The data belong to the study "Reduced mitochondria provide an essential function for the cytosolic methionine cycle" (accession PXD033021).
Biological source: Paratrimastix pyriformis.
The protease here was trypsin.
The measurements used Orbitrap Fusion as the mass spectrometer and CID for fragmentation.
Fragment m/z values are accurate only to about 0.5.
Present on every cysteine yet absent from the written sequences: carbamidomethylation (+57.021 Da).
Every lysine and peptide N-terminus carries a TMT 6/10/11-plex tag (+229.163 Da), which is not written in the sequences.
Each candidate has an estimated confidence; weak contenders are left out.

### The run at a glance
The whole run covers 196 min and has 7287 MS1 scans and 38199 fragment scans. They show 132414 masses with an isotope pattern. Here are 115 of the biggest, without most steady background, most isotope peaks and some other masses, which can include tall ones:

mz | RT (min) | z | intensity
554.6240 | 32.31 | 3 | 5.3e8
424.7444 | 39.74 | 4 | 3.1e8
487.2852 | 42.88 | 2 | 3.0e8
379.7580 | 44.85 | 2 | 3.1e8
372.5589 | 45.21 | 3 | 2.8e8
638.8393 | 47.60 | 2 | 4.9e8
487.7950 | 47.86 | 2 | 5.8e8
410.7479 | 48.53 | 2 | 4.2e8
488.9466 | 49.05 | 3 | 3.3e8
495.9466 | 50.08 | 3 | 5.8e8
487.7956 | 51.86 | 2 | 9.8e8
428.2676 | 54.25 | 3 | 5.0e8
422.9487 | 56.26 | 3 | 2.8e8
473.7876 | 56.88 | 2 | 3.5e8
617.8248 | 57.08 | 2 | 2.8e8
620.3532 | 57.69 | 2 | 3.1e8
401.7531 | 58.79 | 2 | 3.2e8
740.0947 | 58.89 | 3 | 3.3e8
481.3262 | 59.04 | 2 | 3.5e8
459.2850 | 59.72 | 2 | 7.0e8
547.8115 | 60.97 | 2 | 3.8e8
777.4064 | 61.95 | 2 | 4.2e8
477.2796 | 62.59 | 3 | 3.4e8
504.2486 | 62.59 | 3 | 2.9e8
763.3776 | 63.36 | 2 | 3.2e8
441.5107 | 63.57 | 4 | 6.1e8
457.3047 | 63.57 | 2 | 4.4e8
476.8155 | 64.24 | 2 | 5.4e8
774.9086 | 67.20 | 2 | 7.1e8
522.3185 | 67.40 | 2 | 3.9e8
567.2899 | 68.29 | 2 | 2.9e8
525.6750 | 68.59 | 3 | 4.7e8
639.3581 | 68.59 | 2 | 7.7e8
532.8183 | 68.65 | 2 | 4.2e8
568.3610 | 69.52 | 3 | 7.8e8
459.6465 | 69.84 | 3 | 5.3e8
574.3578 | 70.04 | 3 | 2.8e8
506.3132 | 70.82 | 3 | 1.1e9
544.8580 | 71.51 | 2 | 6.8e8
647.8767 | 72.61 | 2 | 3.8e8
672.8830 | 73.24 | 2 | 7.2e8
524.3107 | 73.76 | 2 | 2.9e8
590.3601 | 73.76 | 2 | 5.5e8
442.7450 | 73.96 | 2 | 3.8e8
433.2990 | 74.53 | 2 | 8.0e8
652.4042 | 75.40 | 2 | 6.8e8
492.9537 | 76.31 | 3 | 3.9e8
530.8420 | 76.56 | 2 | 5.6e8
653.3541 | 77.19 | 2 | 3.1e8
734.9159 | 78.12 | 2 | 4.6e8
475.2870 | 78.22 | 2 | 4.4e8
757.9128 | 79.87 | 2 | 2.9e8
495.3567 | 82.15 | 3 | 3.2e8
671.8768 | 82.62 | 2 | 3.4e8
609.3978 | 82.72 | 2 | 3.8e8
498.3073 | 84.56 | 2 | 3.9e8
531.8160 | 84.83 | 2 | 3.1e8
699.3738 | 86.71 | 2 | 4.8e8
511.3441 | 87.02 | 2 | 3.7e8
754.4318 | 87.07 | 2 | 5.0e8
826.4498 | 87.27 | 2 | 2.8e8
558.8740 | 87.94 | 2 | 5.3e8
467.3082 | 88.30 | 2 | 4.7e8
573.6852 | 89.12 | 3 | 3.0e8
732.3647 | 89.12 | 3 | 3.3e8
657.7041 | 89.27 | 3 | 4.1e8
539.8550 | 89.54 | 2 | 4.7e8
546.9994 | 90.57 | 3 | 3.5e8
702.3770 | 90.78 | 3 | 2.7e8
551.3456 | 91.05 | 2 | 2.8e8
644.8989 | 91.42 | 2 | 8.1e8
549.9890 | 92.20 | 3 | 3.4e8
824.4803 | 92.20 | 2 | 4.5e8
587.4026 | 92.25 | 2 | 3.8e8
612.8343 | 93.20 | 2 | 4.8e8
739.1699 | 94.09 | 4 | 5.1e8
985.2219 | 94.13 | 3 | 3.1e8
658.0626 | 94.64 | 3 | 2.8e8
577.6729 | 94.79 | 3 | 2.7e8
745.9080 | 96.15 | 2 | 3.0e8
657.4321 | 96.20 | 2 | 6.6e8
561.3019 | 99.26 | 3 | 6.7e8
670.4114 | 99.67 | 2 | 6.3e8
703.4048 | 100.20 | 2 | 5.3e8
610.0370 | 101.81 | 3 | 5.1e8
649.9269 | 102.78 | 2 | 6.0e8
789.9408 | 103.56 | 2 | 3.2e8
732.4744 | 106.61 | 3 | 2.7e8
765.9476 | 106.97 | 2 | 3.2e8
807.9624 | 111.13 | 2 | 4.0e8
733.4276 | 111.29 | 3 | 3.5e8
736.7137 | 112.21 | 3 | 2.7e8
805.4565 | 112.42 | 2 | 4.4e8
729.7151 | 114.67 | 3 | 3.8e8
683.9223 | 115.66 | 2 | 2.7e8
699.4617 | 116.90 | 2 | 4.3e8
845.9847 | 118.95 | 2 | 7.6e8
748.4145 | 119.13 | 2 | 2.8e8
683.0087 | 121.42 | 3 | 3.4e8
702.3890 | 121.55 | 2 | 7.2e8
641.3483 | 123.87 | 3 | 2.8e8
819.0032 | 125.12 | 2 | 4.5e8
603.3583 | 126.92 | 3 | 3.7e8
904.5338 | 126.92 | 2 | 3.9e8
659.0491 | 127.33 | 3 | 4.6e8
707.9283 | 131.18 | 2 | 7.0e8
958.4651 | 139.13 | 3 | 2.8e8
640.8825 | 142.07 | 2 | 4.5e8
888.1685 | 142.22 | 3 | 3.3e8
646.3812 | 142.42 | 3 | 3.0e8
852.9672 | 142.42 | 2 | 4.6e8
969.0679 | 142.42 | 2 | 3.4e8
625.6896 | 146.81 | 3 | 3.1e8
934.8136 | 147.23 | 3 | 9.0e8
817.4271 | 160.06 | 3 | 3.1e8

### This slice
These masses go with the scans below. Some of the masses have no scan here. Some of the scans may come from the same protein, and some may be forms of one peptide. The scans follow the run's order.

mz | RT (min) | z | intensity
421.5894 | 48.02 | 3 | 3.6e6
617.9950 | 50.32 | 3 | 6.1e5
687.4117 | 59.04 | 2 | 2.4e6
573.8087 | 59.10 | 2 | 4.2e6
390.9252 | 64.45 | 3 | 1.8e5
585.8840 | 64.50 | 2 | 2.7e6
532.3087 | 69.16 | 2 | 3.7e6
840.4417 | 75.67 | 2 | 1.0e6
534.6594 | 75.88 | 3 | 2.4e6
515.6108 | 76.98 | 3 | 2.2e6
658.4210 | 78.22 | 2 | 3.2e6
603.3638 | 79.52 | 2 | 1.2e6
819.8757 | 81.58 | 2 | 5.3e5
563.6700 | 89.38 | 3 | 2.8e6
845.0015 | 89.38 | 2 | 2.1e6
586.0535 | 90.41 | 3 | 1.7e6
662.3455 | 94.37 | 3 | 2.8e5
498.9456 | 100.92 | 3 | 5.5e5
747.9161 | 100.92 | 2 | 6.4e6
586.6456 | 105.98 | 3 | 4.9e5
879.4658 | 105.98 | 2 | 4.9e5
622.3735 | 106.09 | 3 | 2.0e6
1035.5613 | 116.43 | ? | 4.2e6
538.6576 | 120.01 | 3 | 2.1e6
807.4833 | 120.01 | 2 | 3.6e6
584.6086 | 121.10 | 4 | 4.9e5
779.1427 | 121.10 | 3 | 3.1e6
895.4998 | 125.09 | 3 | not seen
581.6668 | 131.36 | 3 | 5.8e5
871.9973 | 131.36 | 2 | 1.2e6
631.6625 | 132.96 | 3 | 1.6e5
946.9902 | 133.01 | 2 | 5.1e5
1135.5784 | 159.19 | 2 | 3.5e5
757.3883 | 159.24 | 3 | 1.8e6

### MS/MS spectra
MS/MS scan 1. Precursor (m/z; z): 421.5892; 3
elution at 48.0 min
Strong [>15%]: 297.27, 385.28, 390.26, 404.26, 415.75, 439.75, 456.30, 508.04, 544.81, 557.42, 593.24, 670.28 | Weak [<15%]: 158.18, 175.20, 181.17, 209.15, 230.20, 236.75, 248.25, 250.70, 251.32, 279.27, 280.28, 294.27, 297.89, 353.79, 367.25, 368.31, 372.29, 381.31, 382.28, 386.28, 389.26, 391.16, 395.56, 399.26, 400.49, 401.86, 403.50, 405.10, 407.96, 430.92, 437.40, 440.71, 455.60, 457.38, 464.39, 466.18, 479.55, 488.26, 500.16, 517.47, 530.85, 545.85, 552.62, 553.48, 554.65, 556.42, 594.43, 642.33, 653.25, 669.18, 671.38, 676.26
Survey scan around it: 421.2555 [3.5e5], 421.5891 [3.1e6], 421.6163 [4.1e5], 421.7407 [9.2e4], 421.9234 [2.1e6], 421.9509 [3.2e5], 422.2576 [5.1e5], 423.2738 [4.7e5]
Putative peptide: AAQGLHAPLR
Chance of being right: 0.99
Alternatives: none
Protein: Ribosome biogenesis protein BMS1 (PAPYR_7840, A0ABQ8UEF3)
Fragment assignments: y1+ at 175.20, y3+ at 385.28, y4+ at 456.30, y5+ at 593.24, y5++ at 297.27, y6++ at 353.79, y7++ at 382.28, b2+ at 372.29, b4+ at 557.42, b5+ at 670.28, b6++ at 404.26, b7++ at 439.75, b9++ at 544.81, prec-H2O+++ at 415.75, y3+ M+1 at 386.28, y4+ M+1 at 457.38, y5+ M+1 at 594.43, b5+ M+1 at 671.38

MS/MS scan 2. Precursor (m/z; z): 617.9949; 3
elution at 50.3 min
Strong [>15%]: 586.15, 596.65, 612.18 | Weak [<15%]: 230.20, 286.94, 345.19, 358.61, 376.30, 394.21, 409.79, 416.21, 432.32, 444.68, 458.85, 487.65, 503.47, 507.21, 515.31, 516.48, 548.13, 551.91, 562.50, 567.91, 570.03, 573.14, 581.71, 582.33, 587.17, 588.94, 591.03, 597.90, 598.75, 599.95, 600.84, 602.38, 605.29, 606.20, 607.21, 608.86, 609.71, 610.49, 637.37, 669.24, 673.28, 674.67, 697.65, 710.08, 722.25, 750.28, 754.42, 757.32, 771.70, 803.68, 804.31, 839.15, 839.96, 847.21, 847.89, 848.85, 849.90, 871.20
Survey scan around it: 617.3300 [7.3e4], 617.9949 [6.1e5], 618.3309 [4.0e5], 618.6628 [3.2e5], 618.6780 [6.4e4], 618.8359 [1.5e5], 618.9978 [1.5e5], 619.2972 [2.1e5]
Putative peptide: RGEVM[Oxidation]YNNQGLVAR
Chance of being right: 0.99
Alternatives: none
Protein: GDP-Man:Man(3)GlcNAc(2)-PP-Dol alpha-1,2-mannosyltransferase (PAPYR_5396, A0ABQ8UI24)
Fragment assignments: y5+ at 515.31, y7+ at 757.32, y10++ at 591.03, b9++ at 669.24, b11++ at 754.42, b8-H2O++ or b8-NH3++ at 596.65, prec-H2O+++ at 612.18

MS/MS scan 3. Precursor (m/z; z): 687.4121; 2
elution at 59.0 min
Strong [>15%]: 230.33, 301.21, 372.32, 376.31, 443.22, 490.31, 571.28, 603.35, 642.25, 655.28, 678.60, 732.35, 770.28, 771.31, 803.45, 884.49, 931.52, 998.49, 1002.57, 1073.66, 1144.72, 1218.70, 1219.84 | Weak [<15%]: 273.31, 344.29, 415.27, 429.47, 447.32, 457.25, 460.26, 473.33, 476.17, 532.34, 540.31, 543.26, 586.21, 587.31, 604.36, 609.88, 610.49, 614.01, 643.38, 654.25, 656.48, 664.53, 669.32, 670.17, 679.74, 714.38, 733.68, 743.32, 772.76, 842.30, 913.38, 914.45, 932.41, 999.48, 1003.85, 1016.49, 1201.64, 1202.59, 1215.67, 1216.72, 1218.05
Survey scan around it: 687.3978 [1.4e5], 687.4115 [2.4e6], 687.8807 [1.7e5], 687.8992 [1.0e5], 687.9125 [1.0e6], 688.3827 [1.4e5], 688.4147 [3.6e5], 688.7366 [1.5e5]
Putative peptide: AAAQAELNK
Chance of being right: 0.99
Alternatives: none
Protein: Ribosome biogenesis protein BMS1 (PAPYR_7840, A0ABQ8UEF3)
Fragment assignments: y1+ at 376.31, y2+ at 490.31, y3+ at 603.35, y4+ at 732.35, y5+ at 803.45, y6+ at 931.52, y7+ at 1002.57, y8+ at 1073.66, b1+ at 301.21, b2+ at 372.32, b3+ at 443.22, b4+ at 571.28, b5+ at 642.25, b6+ at 771.31, b7+ at 884.49, b8+ at 998.49, y2-NH3+ at 473.33, y4-H2O+ at 714.38, y6-NH3+ at 914.45, y6-H2O++ at 457.25, a1+ at 273.31, a2+ at 344.29, a3+ at 415.27, a4+ at 543.26, a6+ at 743.32, prec-H2O++ at 678.60, y3+ M+1 at 604.36, b5+ M+1 at 643.38, y6+ M+1 at 932.41, b8+ M+1 at 999.48

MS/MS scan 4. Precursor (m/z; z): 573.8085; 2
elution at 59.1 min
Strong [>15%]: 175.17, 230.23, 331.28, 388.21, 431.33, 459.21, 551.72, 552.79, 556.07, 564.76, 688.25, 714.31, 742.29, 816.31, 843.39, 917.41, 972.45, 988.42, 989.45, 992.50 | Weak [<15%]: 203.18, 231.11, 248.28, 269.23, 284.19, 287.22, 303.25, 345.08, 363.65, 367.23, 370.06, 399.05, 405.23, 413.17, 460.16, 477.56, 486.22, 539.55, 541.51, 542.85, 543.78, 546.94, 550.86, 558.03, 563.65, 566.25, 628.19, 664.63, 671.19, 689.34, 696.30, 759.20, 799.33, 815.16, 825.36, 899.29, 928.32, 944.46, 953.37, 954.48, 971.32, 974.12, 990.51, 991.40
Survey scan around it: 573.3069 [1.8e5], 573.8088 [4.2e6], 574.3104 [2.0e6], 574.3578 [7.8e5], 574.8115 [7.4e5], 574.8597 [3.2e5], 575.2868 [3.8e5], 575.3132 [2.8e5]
Putative peptide: TGAPWTER
Chance of being right: 0.99
Alternatives: none
Protein: GDP-Man:Man(3)GlcNAc(2)-PP-Dol alpha-1,2-mannosyltransferase (PAPYR_5396, A0ABQ8UI24)
Fragment assignments: y1+ at 175.17, y3+ at 405.23, y5+ at 688.25, y6+ at 759.20, y7+ at 816.31, b1+ at 331.28, b2+ at 388.21, b3+ at 459.21, b5+ at 742.29, b6+ at 843.39, b7+ at 972.45, y5-NH3+ at 671.19, y7-NH3+ at 799.33, b6-H2O+ at 825.36, b7-H2O+ at 954.48, a1+ at 303.25, a3+ at 431.33, a5+ at 714.31, a7+ at 944.46, y4-H2O++ or y2-NH3+ at 287.22, prec-H2O++ at 564.76, b3+ M+1 at 460.16, y5+ M+1 at 689.34

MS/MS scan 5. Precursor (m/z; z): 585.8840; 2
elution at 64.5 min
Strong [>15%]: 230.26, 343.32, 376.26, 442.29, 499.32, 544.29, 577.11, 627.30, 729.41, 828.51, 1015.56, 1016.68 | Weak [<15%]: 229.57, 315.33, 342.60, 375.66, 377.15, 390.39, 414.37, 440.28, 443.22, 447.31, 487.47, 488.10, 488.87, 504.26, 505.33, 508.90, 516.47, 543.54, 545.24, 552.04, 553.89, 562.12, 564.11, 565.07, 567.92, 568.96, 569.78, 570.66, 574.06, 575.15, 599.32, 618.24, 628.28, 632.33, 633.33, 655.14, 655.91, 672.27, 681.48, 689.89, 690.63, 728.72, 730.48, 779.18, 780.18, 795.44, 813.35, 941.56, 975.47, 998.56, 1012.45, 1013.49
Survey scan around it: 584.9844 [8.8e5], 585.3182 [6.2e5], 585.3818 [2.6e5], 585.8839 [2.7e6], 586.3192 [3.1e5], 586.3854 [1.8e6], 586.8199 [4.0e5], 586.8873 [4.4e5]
Putative peptide: LVGQPAK
Chance of being right: 0.99
Alternatives: none
Protein: Ribosome biogenesis protein BMS1 (PAPYR_7840, A0ABQ8UEF3)
Fragment assignments: y1+ at 376.26, y2+ at 447.31, y3+ at 544.29, y5+ at 729.41, y6+ at 828.51, b1+ at 343.32, b2+ at 442.29, b3+ at 499.32, b4+ at 627.30, b6+ at 795.44, a1+ at 315.33, a2+ at 414.37, a4+ at 599.32, prec-H2O++ at 577.11, y1+ M+1 at 377.15, b2+ M+1 at 443.22, y3+ M+1 at 545.24, b4+ M+1 at 628.28, y5+ M+1 at 730.48

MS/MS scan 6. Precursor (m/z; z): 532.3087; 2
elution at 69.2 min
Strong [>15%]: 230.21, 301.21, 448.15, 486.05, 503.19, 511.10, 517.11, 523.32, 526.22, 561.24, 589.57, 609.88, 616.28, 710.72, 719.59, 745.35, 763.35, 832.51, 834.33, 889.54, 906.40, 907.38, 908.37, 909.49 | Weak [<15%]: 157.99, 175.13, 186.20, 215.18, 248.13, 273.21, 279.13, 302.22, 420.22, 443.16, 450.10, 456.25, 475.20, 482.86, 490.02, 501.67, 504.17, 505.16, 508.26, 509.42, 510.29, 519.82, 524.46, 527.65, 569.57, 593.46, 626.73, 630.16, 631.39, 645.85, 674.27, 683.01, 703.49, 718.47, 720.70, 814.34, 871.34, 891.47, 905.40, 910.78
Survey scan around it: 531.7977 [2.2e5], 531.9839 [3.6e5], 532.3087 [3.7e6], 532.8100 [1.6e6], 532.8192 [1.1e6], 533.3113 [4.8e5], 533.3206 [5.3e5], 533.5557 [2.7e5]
Putative peptide: AFLPSSGR
Chance of being right: 0.99
Alternatives: none
Protein: Ribosome biogenesis protein BMS1 (PAPYR_7840, A0ABQ8UEF3)
Fragment assignments: y1+ at 175.13, y5+ at 503.19, y6+ at 616.28, y7+ at 763.35, b1+ at 301.21, b2+ at 448.15, b3+ at 561.24, b5+ at 745.35, b6+ at 832.51, b7+ at 889.54, y1-NH3+ at 157.99, y2-NH3+ at 215.18, b6-H2O+ at 814.34, b7-H2O+ at 871.34, a1+ at 273.21, a2+ at 420.22, prec-H2O++ at 523.32, y5+ M+1 at 504.17

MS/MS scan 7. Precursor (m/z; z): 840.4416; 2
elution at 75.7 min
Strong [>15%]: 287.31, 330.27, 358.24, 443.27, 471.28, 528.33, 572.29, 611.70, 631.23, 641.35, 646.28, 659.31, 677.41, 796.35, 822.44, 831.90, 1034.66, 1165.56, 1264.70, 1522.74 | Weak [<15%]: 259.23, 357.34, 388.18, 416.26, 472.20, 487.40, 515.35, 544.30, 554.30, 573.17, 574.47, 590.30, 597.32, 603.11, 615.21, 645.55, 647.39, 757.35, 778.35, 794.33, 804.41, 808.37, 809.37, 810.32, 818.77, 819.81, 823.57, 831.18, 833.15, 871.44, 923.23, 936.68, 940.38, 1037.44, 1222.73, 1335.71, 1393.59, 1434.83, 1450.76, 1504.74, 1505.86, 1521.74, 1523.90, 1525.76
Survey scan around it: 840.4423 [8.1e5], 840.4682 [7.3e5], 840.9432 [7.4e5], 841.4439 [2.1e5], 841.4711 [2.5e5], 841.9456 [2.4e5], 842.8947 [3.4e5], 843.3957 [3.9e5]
Putative peptide: GEVMYNNQGLVAR
Chance of being right: 0.99
Alternatives: none
Protein: GDP-Man:Man(3)GlcNAc(2)-PP-Dol alpha-1,2-mannosyltransferase (PAPYR_5396, A0ABQ8UI24)
Fragment assignments: y7+ at 757.35, y8+ at 871.44, y9+ at 1034.66, y11+ at 1264.70, y12+ at 1393.59, b1+ at 287.31, b2+ at 416.26, b4+ at 646.28, b5+ at 809.37, b7+ at 1037.44, b9+ at 1222.73, b10+ at 1335.71, b11+ at 1434.83, b12+ at 1505.86, a1+ at 259.23, a2+ at 388.18, a3+ at 487.40, b3+ or y5+ at 515.35, y10+ or b8+ at 1165.56, prec-H2O++ at 831.90, b4+ M+1 at 647.39, b5+ M+1 at 810.32

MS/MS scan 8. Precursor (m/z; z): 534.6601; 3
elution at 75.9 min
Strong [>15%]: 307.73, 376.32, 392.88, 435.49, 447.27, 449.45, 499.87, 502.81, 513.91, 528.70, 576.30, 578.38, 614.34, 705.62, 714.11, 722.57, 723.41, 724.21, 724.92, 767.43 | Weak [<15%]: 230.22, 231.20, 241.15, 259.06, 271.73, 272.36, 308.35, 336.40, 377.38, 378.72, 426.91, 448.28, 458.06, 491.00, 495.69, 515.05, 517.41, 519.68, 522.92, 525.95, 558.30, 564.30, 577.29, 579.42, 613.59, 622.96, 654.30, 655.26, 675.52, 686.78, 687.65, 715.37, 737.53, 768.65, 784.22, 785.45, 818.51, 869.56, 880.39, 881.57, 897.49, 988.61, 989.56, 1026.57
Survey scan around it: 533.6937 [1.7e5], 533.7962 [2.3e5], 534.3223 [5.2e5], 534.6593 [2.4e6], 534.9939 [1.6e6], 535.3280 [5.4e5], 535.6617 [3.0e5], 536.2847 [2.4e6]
Putative peptide: LRDGLIEEAK
Chance of being right: 0.99
Alternatives: none
Protein: GDP-Man:Man(3)GlcNAc(2)-PP-Dol alpha-1,2-mannosyltransferase (PAPYR_5396, A0ABQ8UI24)
Fragment assignments: y1+ at 376.32, y2+ at 447.27, y3+ at 576.30, y5+ at 818.51, y7+ at 988.61, b3+ at 614.34, b3++ at 307.73, b5++ at 392.88, b6+ at 897.49, b6++ at 449.45, b7+ at 1026.57, b7++ at 513.91, b8++ at 578.38, y3-H2O+ at 558.30, b4-NH3+ at 654.30, b5-NH3+ at 767.43, prec-H2O+++ at 528.70, y1+ M+1 at 377.38, y2+ M+1 at 448.28, y3+ M+1 at 577.29, b4-NH3+ M+1 at 655.26, y7+ M+1 at 989.56

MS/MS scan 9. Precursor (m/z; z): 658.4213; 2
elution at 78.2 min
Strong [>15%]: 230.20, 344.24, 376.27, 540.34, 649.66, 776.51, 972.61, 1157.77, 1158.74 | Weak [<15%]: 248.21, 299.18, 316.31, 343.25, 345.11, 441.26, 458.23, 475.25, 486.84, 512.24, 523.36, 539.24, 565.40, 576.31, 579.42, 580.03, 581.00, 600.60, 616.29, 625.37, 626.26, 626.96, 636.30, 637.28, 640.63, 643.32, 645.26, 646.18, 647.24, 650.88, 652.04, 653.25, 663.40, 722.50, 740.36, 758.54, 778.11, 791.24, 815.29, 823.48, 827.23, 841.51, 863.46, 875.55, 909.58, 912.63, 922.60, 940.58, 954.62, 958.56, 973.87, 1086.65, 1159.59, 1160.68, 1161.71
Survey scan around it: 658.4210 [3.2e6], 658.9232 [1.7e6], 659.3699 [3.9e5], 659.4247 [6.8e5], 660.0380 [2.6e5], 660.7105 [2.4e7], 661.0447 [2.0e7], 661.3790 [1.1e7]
Putative peptide: NPVLSTVK
Chance of being right: 0.99
Alternatives: none
Protein: GDP-Man:Man(3)GlcNAc(2)-PP-Dol alpha-1,2-mannosyltransferase (PAPYR_5396, A0ABQ8UI24)
Fragment assignments: y1+ at 376.27, y2+ at 475.25, y3+ at 576.31, y4+ at 663.40, y5+ at 776.51, y6+ at 875.55, y7+ at 972.61, b1+ at 344.24, b2+ at 441.26, b3+ at 540.34, b5+ at 740.36, b6+ at 841.51, b7+ at 940.58, y7-H2O+ at 954.62, b3-NH3+ at 523.36, b4-NH3+ at 636.30, b6-H2O+ at 823.48, b7-H2O+ at 922.60, a1+ at 316.31, a3+ at 512.24, a4+ at 625.37, prec-H2O++ at 649.66

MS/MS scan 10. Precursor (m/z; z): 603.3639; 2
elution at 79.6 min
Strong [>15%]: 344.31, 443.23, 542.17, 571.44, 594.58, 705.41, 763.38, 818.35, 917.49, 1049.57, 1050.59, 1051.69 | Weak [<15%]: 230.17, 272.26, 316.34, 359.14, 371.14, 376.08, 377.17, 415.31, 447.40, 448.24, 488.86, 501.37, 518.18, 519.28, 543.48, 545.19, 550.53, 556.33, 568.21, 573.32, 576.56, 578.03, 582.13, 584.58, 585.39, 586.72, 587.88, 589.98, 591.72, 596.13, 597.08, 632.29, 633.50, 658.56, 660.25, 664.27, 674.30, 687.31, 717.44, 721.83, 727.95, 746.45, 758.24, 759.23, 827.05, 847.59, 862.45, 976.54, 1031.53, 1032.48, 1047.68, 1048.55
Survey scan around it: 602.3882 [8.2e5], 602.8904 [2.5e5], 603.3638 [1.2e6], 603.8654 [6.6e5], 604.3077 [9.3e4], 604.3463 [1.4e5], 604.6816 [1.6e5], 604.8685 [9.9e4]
Putative peptide: NVVYLVNR
Chance of being right: 0.98
Alternatives: none
Protein: RNA polymerase II-associated protein 3 (PAPYR_7900, A0ABQ8UDA9)
Fragment assignments: y4+ at 501.37, y5+ at 664.27, y6+ at 763.38, y7+ at 862.45, b1+ at 344.31, b2+ at 443.23, b3+ at 542.17, b4+ at 705.41, b5+ at 818.35, b6+ at 917.49, b7+ at 1031.53, y3-NH3+ at 371.14, y6-NH3+ at 746.45, b4-H2O+ at 687.31, a2+ at 415.31, prec-H2O++ at 594.58, b7+ M+1 at 1032.48

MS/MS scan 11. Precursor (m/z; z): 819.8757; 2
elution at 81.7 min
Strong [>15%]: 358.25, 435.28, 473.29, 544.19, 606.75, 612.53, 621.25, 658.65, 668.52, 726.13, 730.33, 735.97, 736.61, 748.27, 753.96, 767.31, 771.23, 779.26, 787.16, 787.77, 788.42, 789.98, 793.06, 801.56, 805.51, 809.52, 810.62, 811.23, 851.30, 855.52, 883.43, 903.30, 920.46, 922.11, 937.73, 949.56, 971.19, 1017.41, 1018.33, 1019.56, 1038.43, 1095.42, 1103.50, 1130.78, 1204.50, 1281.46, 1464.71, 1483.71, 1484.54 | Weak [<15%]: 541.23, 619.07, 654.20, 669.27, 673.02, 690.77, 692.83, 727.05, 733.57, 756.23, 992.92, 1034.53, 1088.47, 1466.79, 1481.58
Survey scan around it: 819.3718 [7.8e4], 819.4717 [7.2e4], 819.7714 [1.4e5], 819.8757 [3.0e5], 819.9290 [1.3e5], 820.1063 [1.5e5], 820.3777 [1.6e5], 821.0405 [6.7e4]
Putative peptide: QADEDDDADLFR
Chance of being right: 0.99
Alternatives: none
Protein: Ribosome biogenesis protein BMS1 (PAPYR_7840, A0ABQ8UEF3)
Fragment assignments: y3+ at 435.28, y5+ at 621.25, y7+ at 851.30, y9+ at 1095.42, y11+ at 1281.46, b1+ at 358.25, b3+ at 544.19, b5+ at 788.42, b6+ at 903.30, b7+ at 1018.33, b9+ at 1204.50, b11+ at 1464.71, b5-NH3+ at 771.23, prec-H2O++ at 811.23

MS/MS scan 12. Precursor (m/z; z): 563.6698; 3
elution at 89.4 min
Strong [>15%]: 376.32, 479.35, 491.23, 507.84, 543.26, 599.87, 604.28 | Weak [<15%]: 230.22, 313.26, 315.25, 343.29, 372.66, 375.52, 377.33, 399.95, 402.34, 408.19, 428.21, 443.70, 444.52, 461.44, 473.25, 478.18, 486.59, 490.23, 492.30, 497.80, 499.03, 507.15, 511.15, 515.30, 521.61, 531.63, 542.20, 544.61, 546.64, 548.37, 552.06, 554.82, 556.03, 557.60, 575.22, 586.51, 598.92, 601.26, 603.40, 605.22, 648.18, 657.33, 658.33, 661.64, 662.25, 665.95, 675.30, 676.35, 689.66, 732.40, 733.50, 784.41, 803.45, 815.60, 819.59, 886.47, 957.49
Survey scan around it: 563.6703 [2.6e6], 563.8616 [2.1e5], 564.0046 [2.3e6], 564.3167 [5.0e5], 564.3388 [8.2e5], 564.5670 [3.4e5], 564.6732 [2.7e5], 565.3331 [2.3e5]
Putative peptide: TLATQAAAGALDK
Chance of being right: 0.99
Alternatives: none
Protein: Ribosome biogenesis protein BMS1 (PAPYR_7840, A0ABQ8UEF3)
Fragment assignments: y1+ at 376.32, y2+ at 491.23, y3+ at 604.28, y4+ at 675.30, y5+ at 732.40, y6+ at 803.45, b6++ at 408.19, b7+ at 886.47, b7++ at 443.70, b8+ at 957.49, b8++ at 479.35, b9++ at 507.84, b10++ at 543.26, b11++ at 599.87, y1+ M+1 at 377.33, y2+ M+1 at 492.30, y3+ M+1 at 605.22, y4+ M+1 at 676.35, y5+ M+1 at 733.50

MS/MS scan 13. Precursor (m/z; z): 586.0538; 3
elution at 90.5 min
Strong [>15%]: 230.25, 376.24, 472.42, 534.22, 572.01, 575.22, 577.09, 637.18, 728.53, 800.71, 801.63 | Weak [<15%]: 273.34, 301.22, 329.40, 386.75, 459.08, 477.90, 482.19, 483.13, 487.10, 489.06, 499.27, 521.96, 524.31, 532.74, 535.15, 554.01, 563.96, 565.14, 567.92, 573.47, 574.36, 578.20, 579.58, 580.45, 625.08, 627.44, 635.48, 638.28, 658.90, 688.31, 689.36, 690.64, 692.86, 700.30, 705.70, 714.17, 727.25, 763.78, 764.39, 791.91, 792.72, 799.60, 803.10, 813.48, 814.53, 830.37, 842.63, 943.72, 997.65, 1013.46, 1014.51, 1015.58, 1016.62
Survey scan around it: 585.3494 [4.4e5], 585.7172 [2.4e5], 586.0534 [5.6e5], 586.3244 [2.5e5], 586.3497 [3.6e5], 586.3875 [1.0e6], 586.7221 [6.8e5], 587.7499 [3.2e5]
Putative peptide: AWVQVKPIK
Chance of being right: 0.98
Alternatives: none
Protein: Ribosome biogenesis protein BMS1 (PAPYR_7840, A0ABQ8UEF3)
Fragment assignments: y1+ at 376.24, y4+ at 943.72, y4++ at 472.42, y5++ at 521.96, y7++ at 635.48, y8++ at 728.53, b1+ at 301.22, b2+ at 487.10, b5+ at 813.48, b5+ M+1 at 814.53

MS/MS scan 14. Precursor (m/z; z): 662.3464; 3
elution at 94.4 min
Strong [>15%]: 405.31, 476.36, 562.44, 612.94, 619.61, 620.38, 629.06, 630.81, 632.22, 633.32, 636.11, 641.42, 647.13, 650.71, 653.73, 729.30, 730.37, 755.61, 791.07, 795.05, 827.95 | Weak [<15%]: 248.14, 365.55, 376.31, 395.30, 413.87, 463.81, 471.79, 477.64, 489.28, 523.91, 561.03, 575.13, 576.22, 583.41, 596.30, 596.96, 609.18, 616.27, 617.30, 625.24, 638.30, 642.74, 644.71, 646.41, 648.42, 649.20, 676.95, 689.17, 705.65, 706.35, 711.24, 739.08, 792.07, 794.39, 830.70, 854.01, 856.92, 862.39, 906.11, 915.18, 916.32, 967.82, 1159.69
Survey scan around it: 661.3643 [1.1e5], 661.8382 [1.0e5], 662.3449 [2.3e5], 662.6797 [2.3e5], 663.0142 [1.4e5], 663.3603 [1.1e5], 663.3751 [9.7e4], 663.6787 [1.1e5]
Putative peptide: EGAELPPAETEGVAMVR
Chance of being right: 0.99
Alternatives: none
Protein: Ribosome biogenesis protein BMS1 (PAPYR_7840, A0ABQ8UEF3)
Fragment assignments: y3+ at 405.31, y4+ at 476.36, y6+ at 632.22, y8+ at 862.39, y11+ at 1159.69, y12++ at 629.06, b4+ at 616.27, b5+ at 729.30, b9++ at 562.44, b10++ at 612.94, b12++ at 706.35, b13++ at 755.61, b14++ at 791.07, b15++ at 856.92, b16++ at 906.11, b5+ M+1 at 730.37

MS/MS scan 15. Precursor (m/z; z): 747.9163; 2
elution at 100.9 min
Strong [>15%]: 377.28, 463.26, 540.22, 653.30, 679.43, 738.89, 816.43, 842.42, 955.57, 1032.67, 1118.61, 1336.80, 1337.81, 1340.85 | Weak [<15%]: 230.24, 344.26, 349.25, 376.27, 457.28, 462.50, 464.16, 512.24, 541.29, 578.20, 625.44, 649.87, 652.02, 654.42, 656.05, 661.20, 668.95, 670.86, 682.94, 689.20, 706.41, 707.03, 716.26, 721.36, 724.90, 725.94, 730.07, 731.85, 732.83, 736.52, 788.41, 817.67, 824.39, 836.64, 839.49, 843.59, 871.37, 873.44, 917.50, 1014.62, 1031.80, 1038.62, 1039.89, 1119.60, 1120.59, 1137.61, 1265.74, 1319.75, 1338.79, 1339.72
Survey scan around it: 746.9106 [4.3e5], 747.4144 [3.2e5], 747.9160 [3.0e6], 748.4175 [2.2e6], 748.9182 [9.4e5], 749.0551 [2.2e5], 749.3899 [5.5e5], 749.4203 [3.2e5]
Putative peptide: FYIYTDSK
Chance of being right: 0.99
Alternatives: none
Protein: GDP-Man:Man(3)GlcNAc(2)-PP-Dol alpha-1,2-mannosyltransferase (PAPYR_5396, A0ABQ8UI24)
Fragment assignments: y1+ at 376.27, y2+ at 463.26, y3+ at 578.20, y4+ at 679.43, y5+ at 842.42, y6+ at 955.57, y7+ at 1118.61, b1+ at 377.28, b2+ at 540.22, b3+ at 653.30, b4+ at 816.43, b5+ at 917.50, b6+ at 1032.67, y5-H2O+ at 824.39, b6-H2O+ at 1014.62, a1+ at 349.25, a2+ at 512.24, a3+ at 625.44, a4+ at 788.41, prec-H2O++ at 738.89, y2+ M+1 at 464.16, b2+ M+1 at 541.29, b3+ M+1 at 654.42, y5+ M+1 at 843.59

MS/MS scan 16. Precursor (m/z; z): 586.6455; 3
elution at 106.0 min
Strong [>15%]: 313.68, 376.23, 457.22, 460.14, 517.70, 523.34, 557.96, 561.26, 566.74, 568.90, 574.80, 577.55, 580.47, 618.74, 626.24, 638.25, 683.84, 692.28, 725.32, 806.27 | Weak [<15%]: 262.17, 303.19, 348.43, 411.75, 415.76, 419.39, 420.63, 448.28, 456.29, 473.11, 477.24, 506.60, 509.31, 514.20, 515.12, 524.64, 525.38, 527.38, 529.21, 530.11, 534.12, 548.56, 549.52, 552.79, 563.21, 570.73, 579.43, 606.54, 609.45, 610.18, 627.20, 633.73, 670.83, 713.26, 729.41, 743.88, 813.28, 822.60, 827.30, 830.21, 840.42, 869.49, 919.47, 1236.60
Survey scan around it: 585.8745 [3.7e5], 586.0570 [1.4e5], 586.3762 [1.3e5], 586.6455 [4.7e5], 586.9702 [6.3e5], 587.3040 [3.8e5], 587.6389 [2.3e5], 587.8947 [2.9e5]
Putative peptide: WSLLTTNSPPCPR
Chance of being right: 0.90
Alternatives: none
Protein: RNA polymerase II-associated protein 3 (PAPYR_7900, A0ABQ8UDA9)
Fragment assignments: y4+ at 529.21, y5+ at 626.24, y5++ at 313.68, y6+ at 713.26, y7+ at 827.30, b4+ at 729.41, b5++ at 415.76, b7++ at 523.34, b8++ at 566.74, b11++ at 743.88, b6-H2O++ at 457.22, b7-H2O++ at 514.20, b8-H2O++ at 557.96, b9-H2O++ at 606.54, y5+ M+1 at 627.20

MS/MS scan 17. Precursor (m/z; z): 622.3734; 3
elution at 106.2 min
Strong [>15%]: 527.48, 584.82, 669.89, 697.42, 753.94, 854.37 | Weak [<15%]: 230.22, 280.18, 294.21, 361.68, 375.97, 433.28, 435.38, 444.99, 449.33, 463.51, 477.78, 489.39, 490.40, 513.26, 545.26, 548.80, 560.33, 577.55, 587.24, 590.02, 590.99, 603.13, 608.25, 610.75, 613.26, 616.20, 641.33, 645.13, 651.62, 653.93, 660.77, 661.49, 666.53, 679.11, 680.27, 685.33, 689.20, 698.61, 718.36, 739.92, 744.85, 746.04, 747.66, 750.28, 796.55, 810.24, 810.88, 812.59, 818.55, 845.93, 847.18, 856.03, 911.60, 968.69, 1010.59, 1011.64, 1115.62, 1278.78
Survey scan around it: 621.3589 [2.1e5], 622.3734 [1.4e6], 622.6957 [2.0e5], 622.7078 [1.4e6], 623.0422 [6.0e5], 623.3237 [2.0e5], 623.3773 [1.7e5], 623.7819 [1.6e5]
Putative peptide: KYFGVDLGPALAR
Chance of being right: 0.99
Alternatives: none
Protein: GDP-Man:Man(3)GlcNAc(2)-PP-Dol alpha-1,2-mannosyltransferase (PAPYR_5396, A0ABQ8UI24)
Fragment assignments: y5+ at 527.48, y7+ at 697.42, y8+ at 812.59, y9+ at 911.60, y10+ at 968.69, y11+ at 1115.62, y12+ at 1278.78, b2++ at 375.97, b3++ at 449.33, b4++ at 477.78, b6++ at 584.82, b8++ at 669.89, b10++ at 753.94, b11++ at 810.88, b12++ at 845.93, y7+ M+1 at 698.61

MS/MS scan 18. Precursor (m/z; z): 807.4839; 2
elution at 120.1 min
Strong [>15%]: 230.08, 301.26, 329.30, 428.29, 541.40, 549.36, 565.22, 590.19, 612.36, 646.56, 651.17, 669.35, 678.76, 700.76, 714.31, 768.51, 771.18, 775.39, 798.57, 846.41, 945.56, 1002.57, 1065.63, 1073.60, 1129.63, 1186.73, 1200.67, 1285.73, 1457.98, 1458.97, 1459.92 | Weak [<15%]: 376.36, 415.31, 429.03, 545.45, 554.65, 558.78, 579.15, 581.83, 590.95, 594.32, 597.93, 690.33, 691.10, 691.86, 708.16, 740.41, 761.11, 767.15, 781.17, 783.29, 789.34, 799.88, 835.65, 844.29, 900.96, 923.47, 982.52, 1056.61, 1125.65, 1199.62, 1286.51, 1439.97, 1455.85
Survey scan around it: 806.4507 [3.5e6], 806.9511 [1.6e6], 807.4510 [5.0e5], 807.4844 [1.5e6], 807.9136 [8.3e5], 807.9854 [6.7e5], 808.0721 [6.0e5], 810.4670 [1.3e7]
Putative peptide: VVLAGVPAEFVQR
Chance of being right: 0.99
Alternatives: none
Protein: Ribosome biogenesis protein BMS1 (PAPYR_7840, A0ABQ8UEF3)
Fragment assignments: y4+ at 549.36, y7+ at 846.41, y8+ at 945.56, y9+ at 1002.57, y10+ at 1073.60, y11+ at 1186.73, y12+ at 1285.73, b1+ at 329.30, b2+ at 428.29, b3+ at 541.40, b4+ at 612.36, b5+ at 669.35, b6+ at 768.51, b9+ at 1065.63, b12+ at 1439.97, y10-NH3+ at 1056.61, a1+ at 301.26, y11++ or b4-H2O+ at 594.32, prec-H2O++ at 798.57

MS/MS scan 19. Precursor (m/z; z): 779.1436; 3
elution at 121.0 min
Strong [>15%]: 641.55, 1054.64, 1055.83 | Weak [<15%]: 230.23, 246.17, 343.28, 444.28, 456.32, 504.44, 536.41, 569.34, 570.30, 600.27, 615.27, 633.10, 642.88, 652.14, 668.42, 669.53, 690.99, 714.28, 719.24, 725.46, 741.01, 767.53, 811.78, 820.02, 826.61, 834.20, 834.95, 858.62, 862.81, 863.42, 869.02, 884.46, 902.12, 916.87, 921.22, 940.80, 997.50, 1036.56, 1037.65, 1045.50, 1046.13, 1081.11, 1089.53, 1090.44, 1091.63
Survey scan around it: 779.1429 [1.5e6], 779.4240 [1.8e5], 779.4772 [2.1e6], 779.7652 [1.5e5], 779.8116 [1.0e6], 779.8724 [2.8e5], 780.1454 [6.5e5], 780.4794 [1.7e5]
Putative peptide: LILVGTLDPIKNPQEAR
Chance of being right: 0.99
Alternatives: none
Protein: GDP-Man:Man(3)GlcNAc(2)-PP-Dol alpha-1,2-mannosyltransferase (PAPYR_5396, A0ABQ8UI24)
Fragment assignments: y9++ at 641.55, y13++ at 834.95, y15++ at 940.80, b1+ at 343.28, b2+ at 456.32, b3+ at 569.34, b4+ at 668.42, b8+ at 1054.64, b11++ at 811.78, b12++ at 869.02, b15++ at 1046.13, b3+ M+1 at 570.30, b4+ M+1 at 669.53, b8+ M+1 at 1055.83

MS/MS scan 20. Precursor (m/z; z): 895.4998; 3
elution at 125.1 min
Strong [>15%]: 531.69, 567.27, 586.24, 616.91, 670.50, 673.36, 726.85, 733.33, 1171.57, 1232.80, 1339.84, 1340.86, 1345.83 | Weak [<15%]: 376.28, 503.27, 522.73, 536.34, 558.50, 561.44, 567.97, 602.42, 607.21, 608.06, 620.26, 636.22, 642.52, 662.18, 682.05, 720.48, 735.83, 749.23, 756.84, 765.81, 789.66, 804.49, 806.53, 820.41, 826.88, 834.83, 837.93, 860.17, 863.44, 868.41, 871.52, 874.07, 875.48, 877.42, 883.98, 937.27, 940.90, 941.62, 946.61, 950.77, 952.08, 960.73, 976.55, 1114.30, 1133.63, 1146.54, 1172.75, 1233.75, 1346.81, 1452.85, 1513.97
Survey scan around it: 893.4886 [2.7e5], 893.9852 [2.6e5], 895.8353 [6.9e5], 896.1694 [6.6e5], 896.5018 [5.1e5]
Putative peptide: LFATSAQGGAVIPAPQAAAPMEK
Chance of being right: 0.99
Alternatives: none
Protein: Ribosome biogenesis protein BMS1 (PAPYR_7840, A0ABQ8UEF3)
Fragment assignments: y1+ at 376.28, y4+ at 733.33, y5+ at 804.49, y6+ at 875.48, y7+ at 946.61, y9++ at 586.24, y11+ at 1339.84, y11++ at 670.50, y12+ at 1452.85, y12++ at 726.85, b3+ at 561.44, b6+ at 820.41, b10+ at 1133.63, b10++ at 567.27, b11+ at 1232.80, b11++ at 616.91, b12+ at 1345.83, b12++ at 673.36, b14+ at 1513.97, b19++ at 976.55, y9+ or y22++ at 1171.57, b11+ M+1 at 1233.75, y11+ M+1 at 1340.86, b12+ M+1 at 1346.81

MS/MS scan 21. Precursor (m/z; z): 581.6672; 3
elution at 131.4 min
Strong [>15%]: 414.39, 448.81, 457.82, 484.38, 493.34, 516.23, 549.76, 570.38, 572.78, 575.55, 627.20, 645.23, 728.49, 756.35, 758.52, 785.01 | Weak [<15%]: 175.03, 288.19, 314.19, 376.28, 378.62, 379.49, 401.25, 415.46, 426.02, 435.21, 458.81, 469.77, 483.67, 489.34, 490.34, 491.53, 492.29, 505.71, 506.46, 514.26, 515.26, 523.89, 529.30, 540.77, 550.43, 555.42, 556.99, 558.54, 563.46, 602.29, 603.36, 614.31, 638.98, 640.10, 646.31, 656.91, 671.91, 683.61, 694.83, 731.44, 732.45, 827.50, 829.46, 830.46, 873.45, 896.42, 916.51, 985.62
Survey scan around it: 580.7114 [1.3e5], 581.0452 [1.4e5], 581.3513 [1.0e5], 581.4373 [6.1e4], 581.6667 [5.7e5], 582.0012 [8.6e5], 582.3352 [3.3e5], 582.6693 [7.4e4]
Putative peptide: QGVIEASAIEDILR
Chance of being right: 0.99
Alternatives: none
Protein: Ribosome biogenesis protein BMS1 (PAPYR_7840, A0ABQ8UEF3)
Fragment assignments: y1+ at 175.03, y2+ at 288.19, y3+ at 401.25, y4+ at 516.23, y5+ at 645.23, y6+ at 758.52, y7+ at 829.46, y8+ at 916.51, b3+ at 514.26, b4+ at 627.20, b5+ at 756.35, b6+ at 827.50, b6++ at 414.39, b7++ at 457.82, b8+ at 985.62, b8++ at 493.34, b9++ at 549.76, b10++ at 614.31, b11++ at 671.91, b13++ at 785.01, b7-H2O+ at 896.42, b7-H2O++ at 448.81, b8-H2O++ at 484.38, b12++ or a5+ at 728.49, b3+ M+1 at 515.26, y5+ M+1 at 646.31, y7+ M+1 at 830.46

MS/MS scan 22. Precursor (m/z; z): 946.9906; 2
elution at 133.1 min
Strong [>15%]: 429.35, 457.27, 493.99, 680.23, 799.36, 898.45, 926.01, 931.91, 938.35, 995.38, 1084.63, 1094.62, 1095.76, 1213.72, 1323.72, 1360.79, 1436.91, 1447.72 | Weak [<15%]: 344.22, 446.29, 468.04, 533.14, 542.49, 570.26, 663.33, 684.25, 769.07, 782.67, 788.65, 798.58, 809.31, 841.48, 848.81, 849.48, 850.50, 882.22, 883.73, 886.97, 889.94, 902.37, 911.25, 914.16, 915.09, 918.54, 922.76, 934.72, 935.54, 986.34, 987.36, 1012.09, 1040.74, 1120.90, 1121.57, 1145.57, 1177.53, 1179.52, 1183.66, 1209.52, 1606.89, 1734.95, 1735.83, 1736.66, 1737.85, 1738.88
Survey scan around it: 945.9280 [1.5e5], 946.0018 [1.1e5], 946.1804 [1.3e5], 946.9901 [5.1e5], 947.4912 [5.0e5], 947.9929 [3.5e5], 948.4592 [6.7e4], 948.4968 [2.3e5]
Putative peptide: GGLLNDVWEFSPSSR
Chance of being right: 0.99
Alternatives: none
Protein: RNA polymerase II-associated protein 3 (PAPYR_7900, A0ABQ8UDA9)
Fragment assignments: y4+ at 446.29, y5+ at 533.14, y6+ at 680.23, y7+ at 809.31, y8+ at 995.38, y9+ at 1094.62, y10+ at 1209.52, y11+ at 1323.72, y14+ at 1606.89, b2+ at 344.22, b3+ at 457.27, b4+ at 570.26, b5+ at 684.25, b6+ at 799.36, b7+ at 898.45, b8+ at 1084.63, b9+ at 1213.72, b10+ at 1360.79, b11+ at 1447.72, y6-NH3+ at 663.33, a3+ at 429.35, a4+ at 542.49, prec-H2O++ at 938.35, y9+ M+1 at 1095.76

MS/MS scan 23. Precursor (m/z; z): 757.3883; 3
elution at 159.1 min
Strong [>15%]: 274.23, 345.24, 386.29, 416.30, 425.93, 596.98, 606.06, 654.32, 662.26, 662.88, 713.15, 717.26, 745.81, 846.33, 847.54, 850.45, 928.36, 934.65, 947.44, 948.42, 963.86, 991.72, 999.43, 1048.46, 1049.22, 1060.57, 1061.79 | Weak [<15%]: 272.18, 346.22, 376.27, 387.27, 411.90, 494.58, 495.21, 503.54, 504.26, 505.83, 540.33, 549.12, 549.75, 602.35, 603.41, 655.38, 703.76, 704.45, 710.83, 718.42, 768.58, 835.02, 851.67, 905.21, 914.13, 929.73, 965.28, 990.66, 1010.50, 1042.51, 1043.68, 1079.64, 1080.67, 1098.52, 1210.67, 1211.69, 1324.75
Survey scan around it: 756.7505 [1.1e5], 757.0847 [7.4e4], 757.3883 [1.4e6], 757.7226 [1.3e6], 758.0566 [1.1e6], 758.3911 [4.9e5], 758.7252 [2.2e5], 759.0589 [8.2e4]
Putative peptide: FYNPVCSLLTEDWAAVR
Chance of being right: 0.99
Alternatives: none
Protein: Ribosome biogenesis protein BMS1 (PAPYR_7840, A0ABQ8UEF3)
Fragment assignments: y2+ at 274.23, y3+ at 345.24, y4+ at 416.30, y5+ at 602.35, y6+ at 717.26, y7+ at 846.33, y9+ at 1060.57, y12++ at 710.83, b2+ at 540.33, b3+ at 654.32, b4++ at 376.27, b5+ at 850.45, b5++ at 425.93, b6+ at 1010.50, b6++ at 505.83, b8+ at 1210.67, b8++ at 606.06, b9++ at 662.26, b10++ at 713.15, b12++ at 835.02, b13++ at 928.36, b14++ at 963.86, b15++ at 999.43, b16++ at 1048.46, y9-H2O+ at 1042.51, b8-H2O++ at 596.98, b11-H2O++ at 768.58, y8+ or y16++ at 947.44, b3+ M+1 at 655.38, y6+ M+1 at 718.42, b8+ M+1 at 1211.69

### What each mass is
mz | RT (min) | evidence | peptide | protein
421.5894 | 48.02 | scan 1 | AAQGLHAPLR | Ribosome biogenesis protein BMS1 (A0ABQ8UEF3)
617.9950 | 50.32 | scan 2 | RGEVM[Oxidation]YNNQGLVAR | GDP-Man:Man(3)GlcNAc(2)-PP-Dol alpha-1,2-mannosyltransferase (A0ABQ8UI24)
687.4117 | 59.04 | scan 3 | AAAQAELNK | Ribosome biogenesis protein BMS1 (A0ABQ8UEF3)
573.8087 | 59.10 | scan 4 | TGAPWTER | GDP-Man:Man(3)GlcNAc(2)-PP-Dol alpha-1,2-mannosyltransferase (A0ABQ8UI24)
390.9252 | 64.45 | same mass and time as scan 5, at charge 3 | LVGQPAK | Ribosome biogenesis protein BMS1 (A0ABQ8UEF3)
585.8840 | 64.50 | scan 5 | LVGQPAK | Ribosome biogenesis protein BMS1 (A0ABQ8UEF3)
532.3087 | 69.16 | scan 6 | AFLPSSGR | Ribosome biogenesis protein BMS1 (A0ABQ8UEF3)
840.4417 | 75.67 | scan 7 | GEVMYNNQGLVAR | GDP-Man:Man(3)GlcNAc(2)-PP-Dol alpha-1,2-mannosyltransferase (A0ABQ8UI24)
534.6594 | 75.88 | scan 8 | LRDGLIEEAK | GDP-Man:Man(3)GlcNAc(2)-PP-Dol alpha-1,2-mannosyltransferase (A0ABQ8UI24)
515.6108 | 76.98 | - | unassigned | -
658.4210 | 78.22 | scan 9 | NPVLSTVK | GDP-Man:Man(3)GlcNAc(2)-PP-Dol alpha-1,2-mannosyltransferase (A0ABQ8UI24)
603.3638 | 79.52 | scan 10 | NVVYLVNR | RNA polymerase II-associated protein 3 (A0ABQ8UDA9)
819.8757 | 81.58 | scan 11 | QADEDDDADLFR | Ribosome biogenesis protein BMS1 (A0ABQ8UEF3)
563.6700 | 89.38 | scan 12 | TLATQAAAGALDK | Ribosome biogenesis protein BMS1 (A0ABQ8UEF3)
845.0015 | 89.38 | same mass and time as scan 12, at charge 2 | TLATQAAAGALDK | Ribosome biogenesis protein BMS1 (A0ABQ8UEF3)
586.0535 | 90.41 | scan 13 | AWVQVKPIK | Ribosome biogenesis protein BMS1 (A0ABQ8UEF3)
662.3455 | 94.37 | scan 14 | EGAELPPAETEGVAMVR | Ribosome biogenesis protein BMS1 (A0ABQ8UEF3)
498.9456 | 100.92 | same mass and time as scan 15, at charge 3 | FYIYTDSK | GDP-Man:Man(3)GlcNAc(2)-PP-Dol alpha-1,2-mannosyltransferase (A0ABQ8UI24)
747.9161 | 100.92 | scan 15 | FYIYTDSK | GDP-Man:Man(3)GlcNAc(2)-PP-Dol alpha-1,2-mannosyltransferase (A0ABQ8UI24)
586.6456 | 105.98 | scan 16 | WSLLTTNSPPCPR | RNA polymerase II-associated protein 3 (A0ABQ8UDA9)
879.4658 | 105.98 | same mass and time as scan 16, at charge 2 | WSLLTTNSPPCPR | RNA polymerase II-associated protein 3 (A0ABQ8UDA9)
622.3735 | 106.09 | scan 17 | KYFGVDLGPALAR | GDP-Man:Man(3)GlcNAc(2)-PP-Dol alpha-1,2-mannosyltransferase (A0ABQ8UI24)
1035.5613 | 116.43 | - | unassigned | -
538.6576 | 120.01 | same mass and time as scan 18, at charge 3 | VVLAGVPAEFVQR | Ribosome biogenesis protein BMS1 (A0ABQ8UEF3)
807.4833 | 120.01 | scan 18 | VVLAGVPAEFVQR | Ribosome biogenesis protein BMS1 (A0ABQ8UEF3)
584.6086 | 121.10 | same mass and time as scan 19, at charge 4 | LILVGTLDPIKNPQEAR | GDP-Man:Man(3)GlcNAc(2)-PP-Dol alpha-1,2-mannosyltransferase (A0ABQ8UI24)
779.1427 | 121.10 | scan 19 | LILVGTLDPIKNPQEAR | GDP-Man:Man(3)GlcNAc(2)-PP-Dol alpha-1,2-mannosyltransferase (A0ABQ8UI24)
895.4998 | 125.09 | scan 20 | LFATSAQGGAVIPAPQAAAPMEK | Ribosome biogenesis protein BMS1 (A0ABQ8UEF3)
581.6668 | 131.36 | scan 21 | QGVIEASAIEDILR | Ribosome biogenesis protein BMS1 (A0ABQ8UEF3)
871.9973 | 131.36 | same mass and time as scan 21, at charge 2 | QGVIEASAIEDILR | Ribosome biogenesis protein BMS1 (A0ABQ8UEF3)
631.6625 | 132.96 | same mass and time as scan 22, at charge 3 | GGLLNDVWEFSPSSR | RNA polymerase II-associated protein 3 (A0ABQ8UDA9)
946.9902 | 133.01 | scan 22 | GGLLNDVWEFSPSSR | RNA polymerase II-associated protein 3 (A0ABQ8UDA9)
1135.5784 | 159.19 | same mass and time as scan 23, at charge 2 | FYNPVCSLLTEDWAAVR | Ribosome biogenesis protein BMS1 (A0ABQ8UEF3)
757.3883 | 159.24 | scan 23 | FYNPVCSLLTEDWAAVR | Ribosome biogenesis protein BMS1 (A0ABQ8UEF3)

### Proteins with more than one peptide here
- Scans 1, 3, 5, 6, 11, 12, 13, 14, 18, 20, 21 and 23: 12 peptides of Ribosome biogenesis protein BMS1 (PAPYR_7840, A0ABQ8UEF3). These scans cover residues 37-44, 461-490, 502-524, 786-797, 856-869, 1122-1130, 1153-1165, 1335-1341, 1409-1434 and 1441-1450 of its 1594 residues.
- Scans 2, 4, 7, 8, 9, 15, 17 and 19: 8 peptides of GDP-Man:Man(3)GlcNAc(2)-PP-Dol alpha-1,2-mannosyltransferase (PAPYR_5396, A0ABQ8UI24). These scans cover residues 121-128, 140-152, 238-259, 360-367 and 370-396 of its 562 residues.
- Scans 10, 16 and 22: 3 peptides of RNA polymerase II-associated protein 3 (PAPYR_7900, A0ABQ8UDA9). These scans cover residues 213-220, 484-498 and 649-661 of its 1273 residues.